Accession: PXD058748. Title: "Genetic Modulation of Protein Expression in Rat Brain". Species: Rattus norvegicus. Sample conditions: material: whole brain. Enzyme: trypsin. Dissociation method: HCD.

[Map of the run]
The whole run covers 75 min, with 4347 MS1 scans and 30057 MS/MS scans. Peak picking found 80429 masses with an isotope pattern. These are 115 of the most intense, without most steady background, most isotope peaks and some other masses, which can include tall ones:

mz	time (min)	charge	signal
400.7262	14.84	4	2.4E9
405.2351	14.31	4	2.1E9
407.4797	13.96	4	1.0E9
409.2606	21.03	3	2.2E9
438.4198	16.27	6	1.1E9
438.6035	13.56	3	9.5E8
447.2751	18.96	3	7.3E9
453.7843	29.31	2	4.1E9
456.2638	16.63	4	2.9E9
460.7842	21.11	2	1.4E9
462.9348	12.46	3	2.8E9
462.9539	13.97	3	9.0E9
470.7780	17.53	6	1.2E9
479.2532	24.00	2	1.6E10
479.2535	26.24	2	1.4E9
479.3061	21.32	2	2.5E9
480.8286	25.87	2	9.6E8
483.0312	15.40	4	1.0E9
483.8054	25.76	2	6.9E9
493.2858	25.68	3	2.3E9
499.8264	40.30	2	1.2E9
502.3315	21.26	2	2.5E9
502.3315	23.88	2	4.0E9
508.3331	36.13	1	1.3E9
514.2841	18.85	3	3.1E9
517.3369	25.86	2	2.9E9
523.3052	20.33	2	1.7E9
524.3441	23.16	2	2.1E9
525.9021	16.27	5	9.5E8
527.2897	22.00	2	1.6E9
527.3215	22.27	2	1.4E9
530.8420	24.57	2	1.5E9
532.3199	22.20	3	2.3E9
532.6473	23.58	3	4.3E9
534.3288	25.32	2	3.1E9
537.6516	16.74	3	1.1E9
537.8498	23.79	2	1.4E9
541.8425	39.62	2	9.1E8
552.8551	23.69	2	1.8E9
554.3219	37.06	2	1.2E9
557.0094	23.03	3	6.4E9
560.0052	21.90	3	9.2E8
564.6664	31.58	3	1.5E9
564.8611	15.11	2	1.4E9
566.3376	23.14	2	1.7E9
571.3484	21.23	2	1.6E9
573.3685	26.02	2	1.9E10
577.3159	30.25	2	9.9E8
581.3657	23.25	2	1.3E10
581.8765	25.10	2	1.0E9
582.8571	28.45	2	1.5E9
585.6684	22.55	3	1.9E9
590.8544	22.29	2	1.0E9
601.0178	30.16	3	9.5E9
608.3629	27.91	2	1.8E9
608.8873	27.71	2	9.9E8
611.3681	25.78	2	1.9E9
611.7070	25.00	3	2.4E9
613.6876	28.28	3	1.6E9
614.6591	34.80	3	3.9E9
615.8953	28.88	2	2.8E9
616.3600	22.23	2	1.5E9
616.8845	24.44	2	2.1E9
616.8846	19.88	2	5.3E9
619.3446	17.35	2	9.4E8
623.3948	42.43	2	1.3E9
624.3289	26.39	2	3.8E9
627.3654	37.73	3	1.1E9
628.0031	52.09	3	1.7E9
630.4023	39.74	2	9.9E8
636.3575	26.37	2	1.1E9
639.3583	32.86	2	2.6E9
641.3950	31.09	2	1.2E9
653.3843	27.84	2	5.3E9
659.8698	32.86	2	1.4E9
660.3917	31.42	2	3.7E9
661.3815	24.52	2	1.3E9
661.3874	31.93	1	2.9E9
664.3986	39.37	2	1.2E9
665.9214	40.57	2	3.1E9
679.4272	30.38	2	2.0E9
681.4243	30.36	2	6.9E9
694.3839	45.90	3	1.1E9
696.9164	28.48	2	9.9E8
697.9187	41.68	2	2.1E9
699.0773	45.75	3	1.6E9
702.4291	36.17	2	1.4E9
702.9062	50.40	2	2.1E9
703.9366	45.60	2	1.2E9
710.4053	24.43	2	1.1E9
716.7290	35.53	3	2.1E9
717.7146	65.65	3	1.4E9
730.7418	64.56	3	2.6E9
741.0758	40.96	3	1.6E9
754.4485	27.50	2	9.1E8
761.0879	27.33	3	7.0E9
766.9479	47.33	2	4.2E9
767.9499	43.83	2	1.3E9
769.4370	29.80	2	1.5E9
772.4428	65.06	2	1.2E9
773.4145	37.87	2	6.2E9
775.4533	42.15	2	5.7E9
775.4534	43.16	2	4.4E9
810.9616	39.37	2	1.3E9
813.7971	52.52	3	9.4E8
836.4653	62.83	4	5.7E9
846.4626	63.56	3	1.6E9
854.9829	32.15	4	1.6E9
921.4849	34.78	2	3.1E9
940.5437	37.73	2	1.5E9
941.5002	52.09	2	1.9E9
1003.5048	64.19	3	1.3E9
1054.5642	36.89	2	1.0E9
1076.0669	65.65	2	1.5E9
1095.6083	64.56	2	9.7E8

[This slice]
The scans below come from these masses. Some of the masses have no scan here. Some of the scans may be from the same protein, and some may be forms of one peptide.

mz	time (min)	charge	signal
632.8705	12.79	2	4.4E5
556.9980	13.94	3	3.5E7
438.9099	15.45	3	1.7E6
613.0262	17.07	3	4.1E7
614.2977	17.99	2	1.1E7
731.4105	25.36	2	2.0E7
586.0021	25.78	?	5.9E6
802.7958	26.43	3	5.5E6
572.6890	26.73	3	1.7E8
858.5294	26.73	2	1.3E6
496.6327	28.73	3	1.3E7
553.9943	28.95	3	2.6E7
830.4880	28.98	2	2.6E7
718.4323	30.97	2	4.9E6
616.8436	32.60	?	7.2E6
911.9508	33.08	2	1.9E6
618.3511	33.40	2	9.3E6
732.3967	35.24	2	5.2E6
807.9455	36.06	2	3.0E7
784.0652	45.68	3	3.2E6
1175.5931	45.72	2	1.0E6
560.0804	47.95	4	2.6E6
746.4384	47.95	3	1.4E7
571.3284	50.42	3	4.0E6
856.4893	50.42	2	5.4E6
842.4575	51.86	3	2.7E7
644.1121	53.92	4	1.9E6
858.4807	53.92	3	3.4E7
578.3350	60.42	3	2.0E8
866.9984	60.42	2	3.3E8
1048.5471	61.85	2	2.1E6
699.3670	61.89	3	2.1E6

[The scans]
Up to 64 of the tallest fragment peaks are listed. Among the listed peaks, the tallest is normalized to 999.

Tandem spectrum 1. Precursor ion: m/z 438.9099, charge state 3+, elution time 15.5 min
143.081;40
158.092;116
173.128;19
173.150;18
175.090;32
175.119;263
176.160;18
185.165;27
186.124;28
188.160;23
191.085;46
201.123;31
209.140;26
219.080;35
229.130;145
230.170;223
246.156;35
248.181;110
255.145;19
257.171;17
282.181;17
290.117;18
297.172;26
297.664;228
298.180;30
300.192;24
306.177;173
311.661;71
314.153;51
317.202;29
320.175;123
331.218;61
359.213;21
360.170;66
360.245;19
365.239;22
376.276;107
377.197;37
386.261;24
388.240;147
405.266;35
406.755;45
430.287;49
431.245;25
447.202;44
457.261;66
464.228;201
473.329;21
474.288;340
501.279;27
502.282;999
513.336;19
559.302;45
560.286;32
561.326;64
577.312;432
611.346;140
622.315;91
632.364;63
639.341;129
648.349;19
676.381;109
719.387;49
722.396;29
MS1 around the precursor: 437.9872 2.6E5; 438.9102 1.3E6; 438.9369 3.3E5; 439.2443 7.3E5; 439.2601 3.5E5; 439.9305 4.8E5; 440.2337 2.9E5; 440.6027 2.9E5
Peak labels:
y1 +R	175.119
y2 +A	246.156
y3 +M	377.197
y4 +S	464.228
y5 +L	577.312
y6 +V	676.381
b1 +[TMT6plex]-T	331.218
b2 +G	388.240
b3 +N	502.282
b4 +H	639.341
b4^2	320.175
y1-NH3	158.092
y2-NH3	229.130
y3-NH3	360.170
y4-NH3	447.202
y5-H2O	559.302
y5-NH3	560.286
b4-NH3	622.315
b4-NH3^2	311.661
a2	360.245
a3	474.288
a4	611.346
int LS-CO	173.128
int SM-CO	191.085
int LS	201.123
int SM	219.080
int VLS-H2O	282.181
int SMA	290.117
int VLS	300.192
whole tag	230.170
First choice: [TMT6plex]-TGNHVLSMAR
Match probability: 0.99
Protein: Copine-5 (Cpne5, A0A8I6A0U5)

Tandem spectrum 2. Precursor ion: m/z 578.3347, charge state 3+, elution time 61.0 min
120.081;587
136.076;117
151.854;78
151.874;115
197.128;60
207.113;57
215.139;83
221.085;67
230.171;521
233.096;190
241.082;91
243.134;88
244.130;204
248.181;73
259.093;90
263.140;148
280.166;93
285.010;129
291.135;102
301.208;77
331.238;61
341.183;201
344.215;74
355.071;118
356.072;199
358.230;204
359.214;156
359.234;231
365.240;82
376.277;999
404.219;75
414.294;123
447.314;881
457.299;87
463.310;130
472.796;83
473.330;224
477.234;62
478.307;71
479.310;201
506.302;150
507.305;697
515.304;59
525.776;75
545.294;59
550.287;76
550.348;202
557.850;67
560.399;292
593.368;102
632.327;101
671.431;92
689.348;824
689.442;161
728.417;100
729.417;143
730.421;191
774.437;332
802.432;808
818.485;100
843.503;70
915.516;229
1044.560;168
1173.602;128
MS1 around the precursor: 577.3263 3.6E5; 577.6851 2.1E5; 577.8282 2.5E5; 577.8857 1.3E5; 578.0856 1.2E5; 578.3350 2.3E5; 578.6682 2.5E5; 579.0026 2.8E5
Peak labels:
y1 +K[TMT6plex]	376.277
y2 +A	447.314
y3 +L	560.399
y4 +E	689.442
y5 +E	818.485
b1 +[TMT6plex]-E	359.214
b2 +W	545.294
b3 +S	632.327
b4 +G	689.348
b5 +L	802.432
b6 +L	915.516
b7 +E	1044.560
b8 +E	1173.602
y4-H2O	671.431
a5	774.437
int LE-CO	215.139
int EE-H2O	241.082
int LE	243.134
int EE	259.093
whole tag	230.171
First choice: [TMT6plex]-EWSGLLEELAK[TMT6plex]
Match probability: 0.99
Protein: ATP-dependent 6-phosphofructokinase, platelet type (Pfkp, P47860)

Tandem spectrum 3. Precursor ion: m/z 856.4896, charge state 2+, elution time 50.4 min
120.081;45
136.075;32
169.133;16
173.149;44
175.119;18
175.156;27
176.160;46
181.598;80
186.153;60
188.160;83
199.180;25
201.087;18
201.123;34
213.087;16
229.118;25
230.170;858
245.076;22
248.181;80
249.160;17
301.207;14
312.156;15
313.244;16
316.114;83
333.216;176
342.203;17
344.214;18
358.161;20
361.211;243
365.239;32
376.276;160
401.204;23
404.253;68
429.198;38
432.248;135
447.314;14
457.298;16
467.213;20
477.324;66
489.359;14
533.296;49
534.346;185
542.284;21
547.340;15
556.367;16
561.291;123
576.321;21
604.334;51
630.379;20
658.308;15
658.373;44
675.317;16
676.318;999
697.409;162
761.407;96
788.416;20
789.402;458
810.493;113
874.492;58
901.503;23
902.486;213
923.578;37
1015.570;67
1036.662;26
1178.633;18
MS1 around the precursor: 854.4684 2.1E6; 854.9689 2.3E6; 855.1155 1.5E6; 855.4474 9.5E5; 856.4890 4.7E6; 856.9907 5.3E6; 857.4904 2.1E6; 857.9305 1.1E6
Peak labels:
y1 +K[TMT6plex]	376.276
y2 +T	477.324
y3 +G	534.346
y4 +Y	697.409
y5 +L	810.493
y6 +I	923.578
y7 +L	1036.662
b1 +[TMT6plex]-M	361.211
b2 +A	432.248
b3 +E	561.291
b4 +D	676.318
b5 +L	789.402
b6 +I	902.486
b7 +L	1015.570
b8 +Y	1178.633
b4-H2O	658.308
a1	333.216
a2	404.253
a3	533.296
a5	761.407
a6	874.492
int AE	201.087
int DL-CO	201.123
int DL	229.118
int ED	245.076
int AED	316.114
int DLI	342.203
int EDL	358.161
int AEDL	429.198
immonium Y	136.075
whole tag	230.170
First choice: [TMT6plex]-MAEDLILYGTK[TMT6plex]
Match probability: 0.99
Protein: Argininosuccinate lyase (Asl, P20673)

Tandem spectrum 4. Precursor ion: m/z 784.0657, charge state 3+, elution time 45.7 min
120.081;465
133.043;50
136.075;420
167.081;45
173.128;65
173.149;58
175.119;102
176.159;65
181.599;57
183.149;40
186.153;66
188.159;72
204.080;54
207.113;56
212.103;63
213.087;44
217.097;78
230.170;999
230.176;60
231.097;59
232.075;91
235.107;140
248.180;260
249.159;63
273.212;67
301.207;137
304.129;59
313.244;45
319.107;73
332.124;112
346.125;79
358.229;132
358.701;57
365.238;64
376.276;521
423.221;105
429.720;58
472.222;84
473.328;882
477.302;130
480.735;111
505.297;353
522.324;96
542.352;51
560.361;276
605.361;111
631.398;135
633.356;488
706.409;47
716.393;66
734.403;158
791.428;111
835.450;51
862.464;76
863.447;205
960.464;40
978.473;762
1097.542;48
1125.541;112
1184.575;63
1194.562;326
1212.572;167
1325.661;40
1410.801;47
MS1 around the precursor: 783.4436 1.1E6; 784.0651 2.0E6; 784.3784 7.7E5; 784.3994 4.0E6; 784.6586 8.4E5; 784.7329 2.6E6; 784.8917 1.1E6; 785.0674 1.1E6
Peak labels:
y1 +K[TMT6plex]	376.276
y2 +P	473.328
y3 +S	560.361
y4 +A	631.398
y5 +C[Carbamidomethyl]	791.428
y6 +A	862.464
b1 +[TMT6plex]-A	301.207
b2 +G	358.229
b3 +F	505.297
b4 +Q	633.356
b5 +T	734.403
b6 +E	863.447
b7 +D	978.473
b8 +F	1125.541
b9 +S	1212.572
b10 +L	1325.661
y3-H2O	542.352
y6-NH3^2	423.221
b5-H2O	716.393
b7-H2O	960.464
b9-H2O	1194.562
a1	273.212
a3	477.302
a4	605.361
a5	706.409
a6	835.450
a8	1097.542
a9	1184.575
int AC[Carbamidomethyl]-CO	204.080
int FS-CO	207.113
int TE-H2O	213.087
int FS-H2O	217.097
int TE	231.097
int AC[Carbamidomethyl]	232.075
int FS	235.107
int C[Carbamidomethyl]AS	319.107
int TED	346.125
immonium F	120.081
immonium C(cam)	133.043
immonium Y	136.075
whole tag	230.170
First choice: [TMT6plex]-AGFQTEDFSLYAC[Carbamidomethyl]ASPK[TMT6plex]
Match probability: 0.99
Protein: non-specific serine/threonine protein kinase (Braf, A0ABK0LDY4)

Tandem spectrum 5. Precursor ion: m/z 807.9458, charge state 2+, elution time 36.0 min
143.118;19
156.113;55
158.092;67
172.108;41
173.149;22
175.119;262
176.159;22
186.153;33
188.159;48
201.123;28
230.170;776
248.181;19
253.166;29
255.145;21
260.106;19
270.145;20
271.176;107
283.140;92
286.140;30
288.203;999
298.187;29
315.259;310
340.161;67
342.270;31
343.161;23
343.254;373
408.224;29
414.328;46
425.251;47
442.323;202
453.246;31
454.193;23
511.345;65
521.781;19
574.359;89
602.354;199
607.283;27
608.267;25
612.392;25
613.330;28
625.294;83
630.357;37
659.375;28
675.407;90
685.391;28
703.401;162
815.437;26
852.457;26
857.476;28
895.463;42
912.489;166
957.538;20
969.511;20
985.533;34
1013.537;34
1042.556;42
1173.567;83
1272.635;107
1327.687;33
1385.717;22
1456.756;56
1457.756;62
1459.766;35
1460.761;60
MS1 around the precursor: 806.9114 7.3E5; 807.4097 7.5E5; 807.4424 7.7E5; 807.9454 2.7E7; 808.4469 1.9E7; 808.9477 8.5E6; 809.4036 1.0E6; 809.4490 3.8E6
Peak labels:
y1 +R	175.119
y2 +L	288.203
y6	630.357
y8 +GQ	815.437
y8^2	408.224
y9 +P	912.489
y10 +T	1013.537
y11 +C[Carbamidomethyl]	1173.567
y12 +V	1272.635
b1 +[TMT6plex]-I	343.254
b2 +V	442.323
b3 +C[Carbamidomethyl]	602.354
b4 +T	703.401
b6 +PG	857.476
b7 +Q	985.533
b8 +G	1042.556
b11 +LGD	1327.687
y1-NH3	158.092
y2-NH3	271.176
y6-NH3	613.330
y9-NH3	895.463
b4-H2O	685.391
a1	315.259
a2	414.328
a3	574.359
a4	675.407
a7	957.538
int VC[Carbamidomethyl]	260.106
int PGQ	283.140
int LGD	286.140
int PGQG	340.161
int GLGD	343.161
int PGQGL	453.246
whole tag	230.170
First choice: [TMT6plex]-IVC[Carbamidomethyl]TPGQGLGDLR
Match probability: 0.99
Protein: Transportin 3 (Tnpo3, D4AAM0)

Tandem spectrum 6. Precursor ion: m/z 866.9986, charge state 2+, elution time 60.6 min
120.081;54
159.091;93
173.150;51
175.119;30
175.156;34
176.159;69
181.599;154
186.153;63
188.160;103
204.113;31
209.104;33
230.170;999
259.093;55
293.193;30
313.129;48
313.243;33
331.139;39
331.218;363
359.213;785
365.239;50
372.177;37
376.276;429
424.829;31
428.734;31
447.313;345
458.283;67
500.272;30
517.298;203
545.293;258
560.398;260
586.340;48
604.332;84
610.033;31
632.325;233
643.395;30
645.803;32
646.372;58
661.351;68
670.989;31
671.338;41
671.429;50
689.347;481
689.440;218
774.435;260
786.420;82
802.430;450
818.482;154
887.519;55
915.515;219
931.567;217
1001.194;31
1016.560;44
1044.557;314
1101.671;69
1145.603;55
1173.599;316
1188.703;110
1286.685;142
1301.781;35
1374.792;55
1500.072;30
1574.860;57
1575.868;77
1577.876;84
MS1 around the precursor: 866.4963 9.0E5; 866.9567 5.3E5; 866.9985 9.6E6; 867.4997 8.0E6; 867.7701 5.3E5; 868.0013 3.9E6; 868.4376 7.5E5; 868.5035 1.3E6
The same neutral mass as scan 2, in a different charge state and at about the same time. Recurring here: that scan's b6, b7, b8, y1, y2, y3, y4 and y5.
Peak labels:
y1 +K[TMT6plex]	376.276
y2 +A	447.313
y3 +L	560.398
y4 +E	689.440
y5 +E	818.482
y6 +L	931.567
y8 +GL	1101.671
y9 +S	1188.703
y10 +W	1374.792
b1 +[TMT6plex]-E	359.213
b2 +W	545.293
b3 +S	632.325
b4 +G	689.347
b5 +L	802.430
b6 +L	915.515
b7 +E	1044.557
b8 +E	1173.599
b9 +L	1286.685
y4-H2O	671.429
y9-NH3^2	586.340
b4-H2O	671.338
a1	331.218
a2	517.298
a3	604.332
a4	661.351
a5	774.435
a6	887.519
a7	1016.560
a8	1145.603
int EE	259.093
int WSG-H2O	313.129
int WSG	331.139
int LEE	372.177
immonium W	159.091
whole tag	230.170
First choice: [TMT6plex]-EWSGLLEELAK[TMT6plex]
Match probability: 0.99
Protein: ATP-dependent 6-phosphofructokinase, platelet type (Pfkp, P47860)

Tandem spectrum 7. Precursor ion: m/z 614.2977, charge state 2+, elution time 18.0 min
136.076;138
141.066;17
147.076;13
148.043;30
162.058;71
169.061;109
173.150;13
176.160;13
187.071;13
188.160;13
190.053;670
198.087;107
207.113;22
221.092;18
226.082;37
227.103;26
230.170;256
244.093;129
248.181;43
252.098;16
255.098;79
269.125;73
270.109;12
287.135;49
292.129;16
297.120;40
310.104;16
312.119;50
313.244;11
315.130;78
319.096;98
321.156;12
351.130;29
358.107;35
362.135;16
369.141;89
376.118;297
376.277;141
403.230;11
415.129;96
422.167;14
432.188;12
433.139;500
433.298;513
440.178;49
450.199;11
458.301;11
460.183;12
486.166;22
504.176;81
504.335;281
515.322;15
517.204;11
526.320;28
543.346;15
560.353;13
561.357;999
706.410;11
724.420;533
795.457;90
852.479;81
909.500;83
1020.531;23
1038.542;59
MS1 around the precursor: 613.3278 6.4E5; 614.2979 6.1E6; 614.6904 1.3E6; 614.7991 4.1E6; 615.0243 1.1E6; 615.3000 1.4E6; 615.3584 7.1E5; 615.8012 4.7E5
Peak labels:
y1 +K[TMT6plex]	376.277
y2 +G	433.298
y3 +A	504.335
y4 +G	561.357
y5 +Y	724.420
y6 +A	795.457
y7 +G	852.479
y8 +G	909.500
y9 +E	1038.542
b1 +[Acetyl]-M[Oxidation]	190.053
b2 +E	319.096
b3 +G	376.118
b4 +G	433.139
b5 +A	504.176
y4-H2O	543.346
y9-H2O	1020.531
b2-CH4SO	255.098
b3-CH4SO	312.119
b3-H2O	358.107
b4-CH4SO	369.141
b4-H2O	415.129
b5-CH4SO	440.178
b5-H2O	486.166
a1	162.058
int EG-H2O	169.061
int EG	187.071
int YG	221.092
int EGG-H2O	226.082
int EGG	244.093
int GAY	292.129
int EGGA	315.130
immonium Y	136.076
whole tag	230.170
First choice: [Acetyl]-M[Oxidation]EGGAYGAGK[TMT6plex]
Match probability: 0.99
Protein: Synaptogyrin-1 (Syngr1, Q62876)

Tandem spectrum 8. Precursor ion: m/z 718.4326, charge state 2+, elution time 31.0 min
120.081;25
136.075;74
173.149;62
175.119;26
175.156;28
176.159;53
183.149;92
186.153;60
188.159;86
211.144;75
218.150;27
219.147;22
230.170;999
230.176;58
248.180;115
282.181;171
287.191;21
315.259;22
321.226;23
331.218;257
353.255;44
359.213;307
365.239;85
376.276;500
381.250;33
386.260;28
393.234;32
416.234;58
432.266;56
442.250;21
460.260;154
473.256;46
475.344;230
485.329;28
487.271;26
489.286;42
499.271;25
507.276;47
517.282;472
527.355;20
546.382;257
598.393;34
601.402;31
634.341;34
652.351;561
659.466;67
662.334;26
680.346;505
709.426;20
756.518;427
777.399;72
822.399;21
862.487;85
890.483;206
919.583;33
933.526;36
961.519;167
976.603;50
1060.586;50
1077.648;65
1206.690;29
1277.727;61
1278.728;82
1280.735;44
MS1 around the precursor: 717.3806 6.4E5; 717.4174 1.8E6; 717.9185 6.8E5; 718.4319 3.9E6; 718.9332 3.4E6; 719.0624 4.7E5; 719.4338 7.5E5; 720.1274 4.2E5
Peak labels:
y1 +K[TMT6plex]	376.276
y2 +V	475.344
y3 +A	546.382
y4 +L	659.466
y5 +P	756.518
y6 +Y	919.583
y7 +G	976.603
y8 +T	1077.648
b1 +[TMT6plex]-E	359.213
b2 +T	460.260
b3 +G	517.282
b4 +Y	680.346
b5 +P	777.399
b6 +L	890.483
b7 +A	961.519
b8 +V	1060.586
b2-H2O	442.250
b3-H2O	499.271
b4-H2O	662.334
a1	331.218
a2	432.266
a3	489.286
a4	652.351
a6	862.487
a7	933.526
precursor-H2O^2	709.426
int PL-CO	183.149
int PL	211.144
int PLA	282.181
int PLAV	381.250
immonium Y	136.075
whole tag	230.170
First choice: [TMT6plex]-ETGYPLAVK[TMT6plex]
Match probability: 0.99
Protein: Ubiquitin carboxyl-terminal hydrolase (Usp5, A6ILL7)

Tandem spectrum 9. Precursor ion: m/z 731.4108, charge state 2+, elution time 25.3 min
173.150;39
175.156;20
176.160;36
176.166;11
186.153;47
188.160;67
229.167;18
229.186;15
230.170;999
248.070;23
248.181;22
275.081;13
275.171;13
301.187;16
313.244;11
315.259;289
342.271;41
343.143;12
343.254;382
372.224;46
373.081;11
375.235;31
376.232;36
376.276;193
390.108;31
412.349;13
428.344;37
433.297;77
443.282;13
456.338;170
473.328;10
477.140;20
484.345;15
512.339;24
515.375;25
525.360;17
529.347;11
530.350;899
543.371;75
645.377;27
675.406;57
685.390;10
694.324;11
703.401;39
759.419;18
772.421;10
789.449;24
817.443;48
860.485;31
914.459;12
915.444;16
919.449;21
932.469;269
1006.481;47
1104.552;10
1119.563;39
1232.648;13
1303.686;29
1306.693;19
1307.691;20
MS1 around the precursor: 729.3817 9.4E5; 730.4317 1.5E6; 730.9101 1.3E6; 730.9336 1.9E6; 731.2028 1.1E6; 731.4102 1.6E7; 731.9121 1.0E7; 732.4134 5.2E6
Peak labels:
y1 +K[TMT6plex]	376.276
y2 +G	433.297
y3 +P	530.350
y4 +D	645.377
y5 +N	759.419
y6 +C[Carbamidomethyl]	919.449
y7 +S	1006.481
y8 +L	1119.563
b1 +[TMT6plex]-I	343.254
b2 +L	456.338
b3 +S	543.371
b4 +C[Carbamidomethyl]	703.401
b5 +N	817.443
b6 +D	932.469
y3-H2O	512.339
b3-H2O	525.360
b4-H2O	685.390
b6-H2O	914.459
b6-NH3	915.444
a1	315.259
a2	428.344
a3	515.375
a4	675.406
a5	789.449
int SC[Carbamidomethyl]	248.070
int C[Carbamidomethyl]N	275.081
int C[Carbamidomethyl]ND	390.108
int SC[Carbamidomethyl]ND	477.140
whole tag	230.170
First choice: [TMT6plex]-ILSC[Carbamidomethyl]NDPGK[TMT6plex]
Match probability: 0.99
Protein: TBC1 domain family member 24 (Tbc1d24, A0A0G2K5B0)

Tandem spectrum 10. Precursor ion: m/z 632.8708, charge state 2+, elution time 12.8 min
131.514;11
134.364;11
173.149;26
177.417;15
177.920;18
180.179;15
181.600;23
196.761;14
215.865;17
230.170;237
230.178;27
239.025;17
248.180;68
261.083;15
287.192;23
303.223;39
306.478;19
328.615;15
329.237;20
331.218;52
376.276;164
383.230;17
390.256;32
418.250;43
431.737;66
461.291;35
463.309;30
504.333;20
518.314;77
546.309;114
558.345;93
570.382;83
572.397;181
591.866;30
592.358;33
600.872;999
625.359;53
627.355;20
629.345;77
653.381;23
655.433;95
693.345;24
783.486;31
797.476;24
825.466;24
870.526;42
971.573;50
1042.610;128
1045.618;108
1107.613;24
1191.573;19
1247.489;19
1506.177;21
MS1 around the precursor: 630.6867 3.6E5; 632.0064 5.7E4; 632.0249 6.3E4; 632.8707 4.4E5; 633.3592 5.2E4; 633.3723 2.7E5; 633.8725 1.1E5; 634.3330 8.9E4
Peak labels:
y1 +K[TMT6plex]	376.276
y3 +PV	572.397
b1 +[TMT6plex]-T	331.218
b2 +S	418.250
b3 +Q	546.309
b4 +M[Oxidation]	693.345
y4-CH4SO	655.433
y6-CH4SO	870.526
b4-CH4SO	629.345
b6-CH4SO	825.466
a1	303.223
a2	390.256
a3	518.314
precursor-CH4SO^2	600.872
whole tag	230.170
First choice: [TMT6plex]-TSQM[Oxidation]PVK[TMT6plex]
Match probability: 0.95
Protein: BTB/POZ domain-containing protein KCTD5 (Kctd5, B5DEL1)

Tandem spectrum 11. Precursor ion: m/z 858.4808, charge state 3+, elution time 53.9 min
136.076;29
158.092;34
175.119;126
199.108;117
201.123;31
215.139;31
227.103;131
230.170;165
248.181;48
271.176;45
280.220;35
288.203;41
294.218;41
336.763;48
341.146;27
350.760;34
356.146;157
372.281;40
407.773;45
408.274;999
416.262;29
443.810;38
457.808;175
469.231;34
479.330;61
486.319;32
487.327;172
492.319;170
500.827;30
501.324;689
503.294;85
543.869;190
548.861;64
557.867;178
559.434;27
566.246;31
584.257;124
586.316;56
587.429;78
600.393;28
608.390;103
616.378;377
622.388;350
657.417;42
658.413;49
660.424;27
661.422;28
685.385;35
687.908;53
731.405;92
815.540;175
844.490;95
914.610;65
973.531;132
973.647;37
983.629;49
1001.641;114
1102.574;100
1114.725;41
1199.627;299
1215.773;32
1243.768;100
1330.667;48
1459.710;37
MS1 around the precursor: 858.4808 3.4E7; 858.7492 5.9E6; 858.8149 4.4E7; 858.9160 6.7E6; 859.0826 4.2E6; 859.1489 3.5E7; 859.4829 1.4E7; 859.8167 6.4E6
Peak labels:
y1 +R	175.119
y2 +L	288.203
y3 +Q	416.262
y4 +S	503.294
y5 +I	616.378
y6 +D	731.405
y7 +L	844.490
y8 +E	973.531
y9 +E	1102.574
y10 +P	1199.627
y11 +M	1330.667
y12 +E	1459.710
b1 +[TMT6plex]-K[TMT6plex]	587.429
b1^2	294.218
b2^2 +L	350.760
b3 +D	815.540
b3^2	408.274
b4 +V	914.610
b4^2	457.808
b5 +S	1001.641
b5^2	501.324
b6 +I	1114.725
b6^2	557.867
b7 +E	1243.768
b7^2	622.388
b8^2 +M	687.908
y1-NH3	158.092
y2-NH3	271.176
b5-H2O	983.629
b5-H2O^2	492.319
b6-H2O^2	548.861
a1	559.434
a5	973.647
a7	1215.773
int PE-CO	199.108
int SI	201.123
int PE	227.103
int PEE	356.146
int PEEL	469.231
int PEELD	584.257
whole tag	230.170
First choice: [TMT6plex]-K[TMT6plex]LDVSIEMPEELDISQLR
Match probability: 0.99
Protein: Ubiquitin carboxyl-terminal hydrolase (Usp5, A6ILL7)

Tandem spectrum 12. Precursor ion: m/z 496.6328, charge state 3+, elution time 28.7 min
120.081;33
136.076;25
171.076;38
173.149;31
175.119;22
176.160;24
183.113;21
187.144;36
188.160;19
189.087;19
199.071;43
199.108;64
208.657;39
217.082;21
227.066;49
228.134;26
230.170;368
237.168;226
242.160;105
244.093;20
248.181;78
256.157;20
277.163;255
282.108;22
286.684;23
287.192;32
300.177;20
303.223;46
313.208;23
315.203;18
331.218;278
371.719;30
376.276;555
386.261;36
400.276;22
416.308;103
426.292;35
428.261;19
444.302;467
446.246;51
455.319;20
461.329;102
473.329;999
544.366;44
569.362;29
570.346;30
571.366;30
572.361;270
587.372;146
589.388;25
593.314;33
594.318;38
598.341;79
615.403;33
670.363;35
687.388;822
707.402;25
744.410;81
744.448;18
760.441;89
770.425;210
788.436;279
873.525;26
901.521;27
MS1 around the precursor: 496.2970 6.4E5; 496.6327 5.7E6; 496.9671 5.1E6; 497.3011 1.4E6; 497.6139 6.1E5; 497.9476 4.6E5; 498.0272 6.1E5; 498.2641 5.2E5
Peak labels:
y1 +K[TMT6plex]	376.276
y2 +P	473.329
y2^2	237.168
y3 +N	587.372
b1 +[TMT6plex]-T	331.218
b2 +I	444.302
b3 +Q	572.361
b4 +D	687.388
b5 +T	788.436
b6 +L	901.521
y2-H2O	455.319
y3-H2O	569.362
y3-NH3	570.346
b2-H2O	426.292
b4-NH3	670.363
b5-H2O	770.425
a1	303.223
a2	416.308
a3	544.366
a5	760.441
a6	873.525
precursor^2	744.448
int DT-CO	189.087
int DT-H2O	199.071
int DT	217.082
int LN	228.134
int QD	244.093
whole tag	230.170
First choice: [TMT6plex]-TIQDTLNPK[TMT6plex]
Match probability: 0.75
Lower-ranked matches: [TMT6plex]-TLQDTLNPK[TMT6plex], 0.20
These differ only by I and L, which have the same mass.
Protein: Intersectin-1 (Itsn1, Q9WVE9)

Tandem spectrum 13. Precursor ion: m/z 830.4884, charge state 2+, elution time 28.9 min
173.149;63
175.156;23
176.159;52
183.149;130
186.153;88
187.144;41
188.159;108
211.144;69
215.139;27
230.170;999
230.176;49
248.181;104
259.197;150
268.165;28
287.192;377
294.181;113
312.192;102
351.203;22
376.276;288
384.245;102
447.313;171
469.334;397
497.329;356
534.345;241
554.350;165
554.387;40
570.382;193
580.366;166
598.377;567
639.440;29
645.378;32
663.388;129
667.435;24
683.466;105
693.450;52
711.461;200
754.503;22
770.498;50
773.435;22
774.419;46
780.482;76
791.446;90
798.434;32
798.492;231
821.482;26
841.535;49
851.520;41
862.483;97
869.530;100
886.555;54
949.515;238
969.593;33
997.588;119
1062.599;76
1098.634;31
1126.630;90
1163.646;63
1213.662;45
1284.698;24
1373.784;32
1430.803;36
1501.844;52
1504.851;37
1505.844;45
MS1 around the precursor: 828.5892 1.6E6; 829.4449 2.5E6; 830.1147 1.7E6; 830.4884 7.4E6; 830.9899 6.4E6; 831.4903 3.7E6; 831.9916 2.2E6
Peak labels:
y1 +K[TMT6plex]	376.276
y2 +A	447.313
y3 +S	534.345
y4 +E	663.388
y5 +Q	791.446
y6 +A	862.483
y7 +S	949.515
y8 +I	1062.599
y9 +T	1163.646
y11 +PL	1373.784
b1 +[TMT6plex]-G	287.192
b2 +P	384.245
b3 +L	497.329
b4 +T	598.377
b5 +I	711.461
b6 +S	798.492
b7 +A	869.530
b8 +Q	997.588
b9 +E	1126.630
b10 +S	1213.662
b11 +A	1284.698
y4-H2O	645.378
y5-H2O	773.435
y5-NH3	774.419
b4-H2O	580.366
b5-H2O	693.450
b6-H2O	780.482
b7-H2O	851.520
a1	259.197
a3	469.334
a4	570.382
a5	683.466
a6	770.498
a7	841.535
a8	969.593
a9	1098.634
precursor-H2O^2	821.482
int PL-CO	183.149
int LT-CO	187.144
int PL	211.144
int LT	215.139
int PLT-H2O	294.181
int PLT	312.192
whole tag	230.170
First choice: [TMT6plex]-GPLTISAQESAK[TMT6plex]
Match probability: 0.99
Protein: Intersectin-1 (Itsn1, Q9WVE9)

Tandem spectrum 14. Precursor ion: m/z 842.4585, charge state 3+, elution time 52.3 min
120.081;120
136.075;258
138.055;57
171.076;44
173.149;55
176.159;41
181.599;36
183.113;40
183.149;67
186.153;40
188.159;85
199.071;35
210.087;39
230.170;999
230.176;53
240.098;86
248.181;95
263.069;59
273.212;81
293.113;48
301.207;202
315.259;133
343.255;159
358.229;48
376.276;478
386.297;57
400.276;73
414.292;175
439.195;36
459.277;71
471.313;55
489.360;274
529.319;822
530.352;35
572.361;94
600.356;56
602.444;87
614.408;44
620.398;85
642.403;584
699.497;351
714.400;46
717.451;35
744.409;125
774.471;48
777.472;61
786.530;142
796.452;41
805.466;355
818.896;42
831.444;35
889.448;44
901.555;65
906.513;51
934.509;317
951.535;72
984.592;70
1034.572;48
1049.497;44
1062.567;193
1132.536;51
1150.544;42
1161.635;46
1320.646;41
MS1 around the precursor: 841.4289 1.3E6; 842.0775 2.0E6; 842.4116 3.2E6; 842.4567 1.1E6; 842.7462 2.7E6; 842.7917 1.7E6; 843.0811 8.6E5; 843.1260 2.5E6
Peak labels:
y1 +K[TMT6plex]	376.276
y2 +L	489.360
y3 +L	602.444
y4 +P	699.497
y5 +S	786.530
y6 +D	901.555
b1 +[TMT6plex]-A	301.207
b2 +I	414.292
b3 +D	529.319
b4 +I	642.403
b5 +Y	805.466
b6 +E	934.509
b7 +Q	1062.567
b8 +V	1161.635
y7-CH4SO	984.592
a1	273.212
a2	386.297
a4	614.408
a5	777.472
a6	906.513
a7	1034.572
int M[Oxidation]D	263.069
int YE	293.113
immonium Y	136.075
whole tag	230.170
First choice: [TMT6plex]-AIDIYEQVGTSAM[Oxidation]DSPLLK[TMT6plex]
Match probability: 0.99
Protein: Alpha-soluble NSF attachment protein (Napa, P54921)

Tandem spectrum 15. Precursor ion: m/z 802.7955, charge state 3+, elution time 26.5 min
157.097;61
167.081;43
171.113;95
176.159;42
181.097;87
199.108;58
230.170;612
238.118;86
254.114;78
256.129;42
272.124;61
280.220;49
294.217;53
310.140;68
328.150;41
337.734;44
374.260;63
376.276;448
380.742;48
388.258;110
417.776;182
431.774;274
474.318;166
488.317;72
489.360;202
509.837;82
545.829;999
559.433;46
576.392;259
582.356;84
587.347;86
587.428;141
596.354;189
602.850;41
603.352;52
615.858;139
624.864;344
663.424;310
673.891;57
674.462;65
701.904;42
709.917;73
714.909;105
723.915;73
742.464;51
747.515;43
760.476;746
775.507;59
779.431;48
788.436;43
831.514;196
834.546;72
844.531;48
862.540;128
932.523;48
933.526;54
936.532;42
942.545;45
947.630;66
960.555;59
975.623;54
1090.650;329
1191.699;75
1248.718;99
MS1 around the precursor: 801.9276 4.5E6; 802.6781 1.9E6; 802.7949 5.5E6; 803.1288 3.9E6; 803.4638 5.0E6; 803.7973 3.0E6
Peak labels:
y1 +K[TMT6plex]	376.276
y2 +L	489.360
y3 +S	576.392
y4 +S	663.424
y5 +P	760.476
y5^2	380.742
y6 +A	831.514
y7 +E	960.555
b1 +[TMT6plex]-K[TMT6plex]	587.428
b1^2	294.217
b2 +S	674.462
b2^2	337.734
b3 +T	775.507
b3^2	388.258
b4 +S	862.540
b4^2	431.774
b5 +I	975.623
b5^2	488.317
b6 +D	1090.650
b6^2	545.829
b7 +T	1191.699
b7^2	596.354
b8 +G	1248.718
b8^2	624.864
b10^2 +PT	723.915
b11^2 +E	788.436
y5-H2O	742.464
y7-H2O	942.545
b4-H2O	844.531
b7-H2O^2	587.347
b8-H2O^2	615.858
b10-H2O^2	714.909
b11-H2O^2	779.431
a1	559.433
a3	747.515
a4	834.546
a5	947.630
int PT-CO	171.113
int PT-H2O	181.097
int PT	199.108
int TGP-H2O	238.118
int PSS-H2O	254.114
int TGP	256.129
int PSS	272.124
int PTE-H2O	310.140
int PTE	328.150
whole tag	230.170
First choice: [TMT6plex]-K[TMT6plex]STSIDTGPTEAPSSLK[TMT6plex]
Match probability: 0.99
Protein: Intersectin-1 (Itsn1, Q9WVE9)

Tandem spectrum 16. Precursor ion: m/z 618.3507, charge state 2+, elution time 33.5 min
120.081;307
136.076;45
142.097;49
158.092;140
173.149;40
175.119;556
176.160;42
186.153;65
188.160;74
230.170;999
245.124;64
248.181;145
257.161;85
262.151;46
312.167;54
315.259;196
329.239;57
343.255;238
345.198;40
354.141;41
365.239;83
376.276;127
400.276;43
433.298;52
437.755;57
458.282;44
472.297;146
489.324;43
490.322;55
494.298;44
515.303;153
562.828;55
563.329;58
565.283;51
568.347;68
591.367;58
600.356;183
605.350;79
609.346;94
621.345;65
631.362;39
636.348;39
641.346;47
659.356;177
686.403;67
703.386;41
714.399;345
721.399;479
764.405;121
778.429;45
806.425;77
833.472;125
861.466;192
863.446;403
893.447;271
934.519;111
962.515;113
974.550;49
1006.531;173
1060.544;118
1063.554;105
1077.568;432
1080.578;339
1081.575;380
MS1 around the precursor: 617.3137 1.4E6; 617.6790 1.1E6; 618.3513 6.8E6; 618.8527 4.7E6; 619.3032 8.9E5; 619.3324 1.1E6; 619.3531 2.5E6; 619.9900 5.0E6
Peak labels:
y1 +R	175.119
y7	721.399
y9 +GD	893.447
b1 +[TMT6plex]-L	343.255
b2 +G	400.276
b3 +D	515.303
b5 +GS	659.356
b6 +F	806.425
b7 +G	863.446
b8 +V	962.515
y1-NH3	158.092
y2-NH3	257.161
y7-H2O	703.386
b5-H2O	641.346
a1	315.259
a5	631.362
a6	778.429
a8	934.519
precursor-H2O^2	609.346
immonium F	120.081
whole tag	230.170
First choice: [TMT6plex]-LGDGSFGVVR
Match probability: 0.99
Protein: Activated CDC42 kinase 1 (Tnk2, Q5U2X5)

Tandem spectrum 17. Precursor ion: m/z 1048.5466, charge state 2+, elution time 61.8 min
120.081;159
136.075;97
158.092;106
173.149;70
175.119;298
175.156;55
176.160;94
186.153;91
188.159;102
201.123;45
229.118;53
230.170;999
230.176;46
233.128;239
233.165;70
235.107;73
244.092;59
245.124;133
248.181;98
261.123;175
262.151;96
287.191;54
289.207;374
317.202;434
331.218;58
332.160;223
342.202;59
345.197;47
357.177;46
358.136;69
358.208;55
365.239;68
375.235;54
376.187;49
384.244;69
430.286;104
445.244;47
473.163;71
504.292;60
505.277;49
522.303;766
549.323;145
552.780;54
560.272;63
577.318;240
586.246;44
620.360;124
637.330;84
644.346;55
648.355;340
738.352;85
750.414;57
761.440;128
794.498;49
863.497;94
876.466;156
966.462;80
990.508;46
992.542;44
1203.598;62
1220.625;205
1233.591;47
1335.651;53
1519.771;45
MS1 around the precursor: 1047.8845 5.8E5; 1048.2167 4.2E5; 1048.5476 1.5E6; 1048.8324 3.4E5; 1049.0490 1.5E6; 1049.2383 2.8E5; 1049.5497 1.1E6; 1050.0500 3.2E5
Peak labels:
y1 +R	175.119
y2 +S	262.151
y3 +L	375.235
y4 +F	522.303
y5 +D	637.330
y6 +L	750.414
y7 +L	863.497
y8 +E	992.542
y10 +NN	1220.625
y11 +D	1335.651
y13 +AI	1519.771
b1 +[TMT6plex]-S	317.202
b3 +PY	577.318
b4 +A	648.355
b5 +I	761.440
b6 +D	876.466
b7 +N	990.508
b9 +NE	1233.591
y1-NH3	158.092
y2-NH3	245.124
y3-NH3	358.208
y4-H2O	504.292
y4-NH3	505.277
y10-NH3	1203.598
a1	289.207
a3	549.323
a4	620.360
int LS	201.123
int ID	229.118
int PY-CO	233.128
int YA	235.107
int NE	244.092
int PY	261.123
int PYA	332.160
int LLD	342.202
int NEL	357.177
int NNE	358.136
int LDF	376.187
int PYAI	445.244
int DNNE	473.163
int PYAID	560.272
immonium F	120.081
immonium Y	136.075
whole tag	230.170
First choice: [TMT6plex]-SPYAIDNNELLDFLSR
Match probability: 0.99
Protein: Multiple C2 and transmembrane domain-containing protein 1 (Mctp1, D4ABL6)

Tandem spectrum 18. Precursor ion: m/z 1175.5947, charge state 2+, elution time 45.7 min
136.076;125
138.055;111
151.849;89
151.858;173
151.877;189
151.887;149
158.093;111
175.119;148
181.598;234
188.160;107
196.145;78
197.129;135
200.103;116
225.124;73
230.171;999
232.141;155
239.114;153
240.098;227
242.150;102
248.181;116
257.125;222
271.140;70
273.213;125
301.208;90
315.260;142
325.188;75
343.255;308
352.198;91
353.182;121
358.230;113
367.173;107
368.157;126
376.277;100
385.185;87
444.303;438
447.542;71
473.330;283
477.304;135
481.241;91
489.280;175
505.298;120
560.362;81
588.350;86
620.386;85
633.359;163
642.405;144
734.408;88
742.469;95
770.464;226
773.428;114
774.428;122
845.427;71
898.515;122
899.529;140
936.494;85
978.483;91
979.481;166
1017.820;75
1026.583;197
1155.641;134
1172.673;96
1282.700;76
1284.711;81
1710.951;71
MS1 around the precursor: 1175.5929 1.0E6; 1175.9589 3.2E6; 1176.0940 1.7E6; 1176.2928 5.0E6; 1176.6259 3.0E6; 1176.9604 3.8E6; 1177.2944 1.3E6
The same neutral mass as scan 4, in a different charge state and at about the same time. Shared peaks include scan 4's b2, b3, b4, b5, b7, y1, y2 and y3.
Peak labels:
y1 +K[TMT6plex]	376.277
y2 +P	473.330
y3 +S	560.362
b1 +[TMT6plex]-A	301.208
b2 +G	358.230
b3 +F	505.298
b4 +Q	633.359
b5 +T	734.408
b7 +ED	978.483
y5-H2O	773.428
a1	273.213
a3	477.304
immonium Y	136.076
whole tag	230.171
First choice: [TMT6plex]-AGFQTEDFSLYAC[Carbamidomethyl]ASPK[TMT6plex]
Match probability: 0.99
Protein: non-specific serine/threonine protein kinase (Braf, A0ABK0LDY4)

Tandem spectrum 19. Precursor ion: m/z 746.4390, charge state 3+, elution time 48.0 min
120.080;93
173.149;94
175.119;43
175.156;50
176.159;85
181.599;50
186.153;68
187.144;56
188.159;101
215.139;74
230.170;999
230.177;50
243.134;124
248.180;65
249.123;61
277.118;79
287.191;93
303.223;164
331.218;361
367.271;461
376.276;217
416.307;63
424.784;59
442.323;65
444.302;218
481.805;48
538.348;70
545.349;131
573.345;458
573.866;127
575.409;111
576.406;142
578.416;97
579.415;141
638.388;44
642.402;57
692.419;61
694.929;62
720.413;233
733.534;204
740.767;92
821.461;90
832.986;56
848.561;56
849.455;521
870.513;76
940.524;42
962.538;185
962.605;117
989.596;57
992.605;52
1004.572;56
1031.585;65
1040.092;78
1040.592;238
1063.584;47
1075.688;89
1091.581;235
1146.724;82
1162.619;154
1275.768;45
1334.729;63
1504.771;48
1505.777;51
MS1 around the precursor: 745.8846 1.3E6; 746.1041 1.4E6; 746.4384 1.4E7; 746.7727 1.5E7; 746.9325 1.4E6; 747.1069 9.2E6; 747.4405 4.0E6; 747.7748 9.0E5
Peak labels:
y1 +K[TMT6plex]	376.276
y2 +K[TMT6plex]	733.534
y2^2	367.271
y3 +D	848.561
y3^2	424.784
y4 +N	962.605
y4^2	481.805
y5 +L	1075.688
y5^2	538.348
y6 +A	1146.724
y6^2	573.866
y7 +E	1275.768
y7^2	638.388
y8^2 +L	694.929
y10^2 +FE	832.986
b1 +[TMT6plex]-T	331.218
b2 +L	444.302
b3 +E	573.345
b4 +F	720.413
b5 +E	849.455
b6 +L	962.538
b7 +E	1091.581
b8 +A	1162.619
b11 +LND	1504.771
a1	303.223
a2	416.307
a3	545.349
a4	692.419
a5	821.461
a7	1063.584
precursor-NH3^3	740.767
int LE-CO	215.139
int LE	243.134
int EF-CO	249.123
int EF	277.118
immonium F	120.080
whole tag	230.170
b11+i	1505.777
First choice: [TMT6plex]-TLEFELEALNDK[TMT6plex]K[TMT6plex]
Match probability: 0.99
Protein: Intersectin-1 (Itsn1, Q9WVE9)

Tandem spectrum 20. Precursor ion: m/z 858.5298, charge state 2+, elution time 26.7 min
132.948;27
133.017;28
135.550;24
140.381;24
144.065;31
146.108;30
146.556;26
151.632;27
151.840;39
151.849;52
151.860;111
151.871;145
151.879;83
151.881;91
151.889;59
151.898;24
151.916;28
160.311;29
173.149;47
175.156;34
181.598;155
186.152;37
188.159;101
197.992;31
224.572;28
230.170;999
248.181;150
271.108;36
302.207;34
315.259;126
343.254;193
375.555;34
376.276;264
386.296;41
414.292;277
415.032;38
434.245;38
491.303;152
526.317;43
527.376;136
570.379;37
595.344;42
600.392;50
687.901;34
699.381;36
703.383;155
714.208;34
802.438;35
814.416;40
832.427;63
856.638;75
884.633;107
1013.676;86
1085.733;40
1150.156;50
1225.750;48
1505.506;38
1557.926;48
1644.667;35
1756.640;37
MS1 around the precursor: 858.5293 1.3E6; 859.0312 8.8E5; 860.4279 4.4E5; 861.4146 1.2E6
Peak labels:
y1 +K[TMT6plex]	376.276
y2 +D	491.303
y4 +PD	703.383
y5 +E	832.427
y6^2 +K[TMT6plex]	595.344
b1 +[TMT6plex]-L	343.254
b2 +A	414.292
b3 +I	527.376
b4 +K[TMT6plex]	884.633
b5 +E	1013.676
b7 +PD	1225.750
y5-H2O	814.416
a1	315.259
a2	386.296
a4	856.638
int IK[TMT6plex]E	600.392
whole tag	230.170
First choice: [TMT6plex]-LAIK[TMT6plex]EPDDK[TMT6plex]
Match probability: 0.99
Protein: ATP-dependent 6-phosphofructokinase, platelet type (Pfkp, P47860)

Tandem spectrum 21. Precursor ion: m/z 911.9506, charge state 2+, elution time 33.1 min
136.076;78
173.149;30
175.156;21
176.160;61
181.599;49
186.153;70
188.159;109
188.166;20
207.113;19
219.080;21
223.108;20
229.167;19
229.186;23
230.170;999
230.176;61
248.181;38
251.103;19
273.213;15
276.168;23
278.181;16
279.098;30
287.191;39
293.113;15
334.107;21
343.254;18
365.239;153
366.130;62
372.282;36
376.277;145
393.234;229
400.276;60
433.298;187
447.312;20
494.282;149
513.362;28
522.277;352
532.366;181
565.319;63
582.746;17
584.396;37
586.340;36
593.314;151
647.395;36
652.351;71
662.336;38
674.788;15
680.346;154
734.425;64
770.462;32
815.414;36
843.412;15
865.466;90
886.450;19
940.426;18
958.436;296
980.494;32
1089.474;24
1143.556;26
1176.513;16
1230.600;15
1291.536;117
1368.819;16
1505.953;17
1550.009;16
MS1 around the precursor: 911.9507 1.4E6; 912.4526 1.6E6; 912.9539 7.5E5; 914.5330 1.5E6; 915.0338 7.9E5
Peak labels:
y1 +K[TMT6plex]	376.277
y2 +G	433.298
y3 +V	532.366
y4 +D	647.395
y5 +S	734.425
y6 +M	865.466
y7 +D	980.494
y8 +Y	1143.556
y9 +S	1230.600
b1 +[TMT6plex]-Y	393.234
b2 +E	522.277
b3 +A	593.314
b4 +S	680.346
b5 +Y	843.412
b6 +D	958.436
b7 +M	1089.474
b8 +S	1176.513
b9 +D	1291.536
b4-H2O	662.336
b6-H2O	940.426
a1	365.239
a2	494.282
a3	565.319
a4	652.351
a5	815.414
int MS	219.080
int SY-CO	223.108
int SY	251.103
int YD	279.098
int DMS	334.107
int SYD	366.130
immonium Y	136.076
whole tag	230.170
First choice: [TMT6plex]-YEASYDMSDVGK[TMT6plex]
Match probability: 0.99
Protein: ATP-dependent 6-phosphofructokinase, platelet type (Pfkp, P47860)

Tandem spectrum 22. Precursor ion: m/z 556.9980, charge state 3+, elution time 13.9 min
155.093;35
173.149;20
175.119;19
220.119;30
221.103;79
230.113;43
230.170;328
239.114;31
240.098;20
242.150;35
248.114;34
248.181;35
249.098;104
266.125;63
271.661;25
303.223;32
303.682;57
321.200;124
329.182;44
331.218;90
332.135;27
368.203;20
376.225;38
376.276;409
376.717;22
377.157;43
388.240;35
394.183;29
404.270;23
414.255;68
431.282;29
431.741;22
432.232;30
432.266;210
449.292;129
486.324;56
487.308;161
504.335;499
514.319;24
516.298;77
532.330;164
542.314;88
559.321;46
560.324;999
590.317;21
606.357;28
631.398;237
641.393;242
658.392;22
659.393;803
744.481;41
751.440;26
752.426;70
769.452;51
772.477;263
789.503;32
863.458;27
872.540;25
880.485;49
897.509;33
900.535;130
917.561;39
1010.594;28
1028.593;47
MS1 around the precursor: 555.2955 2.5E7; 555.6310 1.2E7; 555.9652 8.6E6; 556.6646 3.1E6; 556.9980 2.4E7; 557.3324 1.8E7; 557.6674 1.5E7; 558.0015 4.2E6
Peak labels:
y1 +K[TMT6plex]	376.276
y2 +Q	504.335
y3 +H	641.393
y3^2	321.200
y4 +Q	769.452
y5 +Q	897.509
y6 +I	1010.594
b1 +[TMT6plex]-T	331.218
b2 +T	432.266
b3 +Q	560.324
b4 +V	659.393
b5 +I	772.477
b6 +Q	900.535
b7 +Q	1028.593
y2-H2O	486.324
y2-NH3	487.308
y4-H2O	751.440
y4-NH3	752.426
y4-NH3^2	376.717
y5-NH3	880.485
b2-H2O	414.255
b3-H2O	542.314
a1	303.223
a2	404.270
a3	532.330
a4	631.398
a5	744.481
a6	872.540
int TQ	230.113
int IQ	242.150
int QH	266.125
int TQV	329.182
int QQH	394.183
whole tag	230.170
First choice: [TMT6plex]-TTQVIQQHQK[TMT6plex]
Match probability: 0.99
Protein: N-acetylgalactosamine-6-sulfatase (Galns, Q32KJ6)

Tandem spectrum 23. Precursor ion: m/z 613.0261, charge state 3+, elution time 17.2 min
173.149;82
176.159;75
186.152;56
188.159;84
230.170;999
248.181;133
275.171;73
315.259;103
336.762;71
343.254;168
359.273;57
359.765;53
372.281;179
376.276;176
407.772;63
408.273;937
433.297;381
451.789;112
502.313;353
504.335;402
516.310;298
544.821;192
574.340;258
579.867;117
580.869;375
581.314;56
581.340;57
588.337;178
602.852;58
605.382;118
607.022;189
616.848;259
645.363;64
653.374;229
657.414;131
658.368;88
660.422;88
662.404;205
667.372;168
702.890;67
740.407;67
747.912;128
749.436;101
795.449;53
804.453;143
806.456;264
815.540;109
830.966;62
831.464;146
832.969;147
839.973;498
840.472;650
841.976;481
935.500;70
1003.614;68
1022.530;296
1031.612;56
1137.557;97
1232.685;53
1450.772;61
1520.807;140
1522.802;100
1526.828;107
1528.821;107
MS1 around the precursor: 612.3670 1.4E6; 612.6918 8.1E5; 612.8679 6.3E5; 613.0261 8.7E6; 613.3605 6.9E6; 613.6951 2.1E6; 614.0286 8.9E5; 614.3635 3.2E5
Peak labels:
y1 +K[TMT6plex]	376.276
y2 +G	433.297
y3 +A	504.335
y4 +T	605.382
y5 +G	662.404
y6 +S	749.436
y7 +G	806.456
y8 +E	935.500
y9 +S	1022.530
y10 +D	1137.557
y11^2 +K[TMT6plex]	747.912
b1 +[TMT6plex]-L	343.254
b3 +K[TMT6plex]D	815.540
b3^2	408.273
b4^2 +S	451.789
b5 +E	1031.612
b5^2	516.310
b6^2 +G	544.821
b7^2 +S	588.337
b8 +G	1232.685
b8^2	616.848
b9^2 +T	667.372
b10^2 +A	702.890
b9-H2O^2	658.368
a1	315.259
a5	1003.614
precursor-H2O^3	607.022
whole tag	230.170
First choice: [TMT6plex]-LK[TMT6plex]DSEGSGTAGK[TMT6plex]
Match probability: 0.99
Protein: Intersectin-1 (Itsn1, Q9WVE9)

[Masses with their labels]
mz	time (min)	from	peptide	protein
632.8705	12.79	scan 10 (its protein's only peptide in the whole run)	[TMT6plex]-TSQM[Oxidation]PVK[TMT6plex]	Kctd5 (rests on one peptide)
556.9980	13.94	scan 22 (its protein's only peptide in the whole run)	[TMT6plex]-TTQVIQQHQK[TMT6plex]	Galns (rests on one peptide)
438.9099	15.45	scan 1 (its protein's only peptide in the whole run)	[TMT6plex]-TGNHVLSMAR	Cpne5 (rests on one peptide)
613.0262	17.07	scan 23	[TMT6plex]-LK[TMT6plex]DSEGSGTAGK[TMT6plex]	Itsn1
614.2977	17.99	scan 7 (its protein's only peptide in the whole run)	[Acetyl]-M[Oxidation]EGGAYGAGK[TMT6plex]	Syngr1 (rests on one peptide)
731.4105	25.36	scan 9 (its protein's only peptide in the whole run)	[TMT6plex]-ILSC[Carbamidomethyl]NDPGK[TMT6plex]	Tbc1d24 (rests on one peptide)
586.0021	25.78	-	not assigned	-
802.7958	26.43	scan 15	[TMT6plex]-K[TMT6plex]STSIDTGPTEAPSSLK[TMT6plex]	Itsn1
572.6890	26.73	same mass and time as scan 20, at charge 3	[TMT6plex]-LAIK[TMT6plex]EPDDK[TMT6plex]	Pfkp
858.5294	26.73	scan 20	[TMT6plex]-LAIK[TMT6plex]EPDDK[TMT6plex]	Pfkp
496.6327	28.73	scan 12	[TMT6plex]-TIQDTLNPK[TMT6plex] (I or L uncertain)	Itsn1
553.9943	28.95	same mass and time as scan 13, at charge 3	[TMT6plex]-GPLTISAQESAK[TMT6plex]	Itsn1
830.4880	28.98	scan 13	[TMT6plex]-GPLTISAQESAK[TMT6plex]	Itsn1
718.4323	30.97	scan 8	[TMT6plex]-ETGYPLAVK[TMT6plex]	Usp5
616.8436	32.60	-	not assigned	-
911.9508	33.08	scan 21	[TMT6plex]-YEASYDMSDVGK[TMT6plex]	Pfkp
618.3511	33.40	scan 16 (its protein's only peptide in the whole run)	[TMT6plex]-LGDGSFGVVR	Tnk2 (rests on one peptide)
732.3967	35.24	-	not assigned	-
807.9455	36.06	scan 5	[TMT6plex]-IVC[Carbamidomethyl]TPGQGLGDLR	Tnpo3
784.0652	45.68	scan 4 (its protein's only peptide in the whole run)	[TMT6plex]-AGFQTEDFSLYAC[Carbamidomethyl]ASPK[TMT6plex]	Braf (rests on one peptide)
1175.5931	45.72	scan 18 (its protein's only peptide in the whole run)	[TMT6plex]-AGFQTEDFSLYAC[Carbamidomethyl]ASPK[TMT6plex]	Braf (rests on one peptide)
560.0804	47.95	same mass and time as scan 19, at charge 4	[TMT6plex]-TLEFELEALNDK[TMT6plex]K[TMT6plex]	Itsn1
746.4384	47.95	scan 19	[TMT6plex]-TLEFELEALNDK[TMT6plex]K[TMT6plex]	Itsn1
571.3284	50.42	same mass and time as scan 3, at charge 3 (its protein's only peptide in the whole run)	[TMT6plex]-MAEDLILYGTK[TMT6plex]	Asl (rests on one peptide)
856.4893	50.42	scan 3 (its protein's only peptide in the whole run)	[TMT6plex]-MAEDLILYGTK[TMT6plex]	Asl (rests on one peptide)
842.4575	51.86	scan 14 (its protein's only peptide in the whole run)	[TMT6plex]-AIDIYEQVGTSAM[Oxidation]DSPLLK[TMT6plex]	Napa (rests on one peptide)
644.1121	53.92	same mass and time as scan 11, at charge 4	[TMT6plex]-K[TMT6plex]LDVSIEMPEELDISQLR	Usp5
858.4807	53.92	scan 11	[TMT6plex]-K[TMT6plex]LDVSIEMPEELDISQLR	Usp5
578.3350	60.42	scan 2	[TMT6plex]-EWSGLLEELAK[TMT6plex]	Pfkp
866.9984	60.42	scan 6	[TMT6plex]-EWSGLLEELAK[TMT6plex]	Pfkp
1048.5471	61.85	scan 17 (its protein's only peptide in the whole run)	[TMT6plex]-SPYAIDNNELLDFLSR	Mctp1 (rests on one peptide)
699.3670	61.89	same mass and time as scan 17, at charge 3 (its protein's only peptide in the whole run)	[TMT6plex]-SPYAIDNNELLDFLSR	Mctp1 (rests on one peptide)

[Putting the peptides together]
- Scans 2, 6, 20 and 21: 3 peptides of ATP-dependent 6-phosphofructokinase, platelet type (Pfkp, P47860). These scans cover residues 140-150, 397-405 and 764-775 of its 788 residues.
- Scans 8 and 11: 2 peptides of Ubiquitin carboxyl-terminal hydrolase (Usp5, A6ILL7). These scans cover residues 239-247 and 586-603 of its 858 residues.
- Scans 12, 13, 15, 19 and 23: 5 peptides of Intersectin-1 (Itsn1, Q9WVE9). These scans cover residues 476-488, 727-738, 967-983, 1049-1060 and 1626-1634 of its 1713 residues.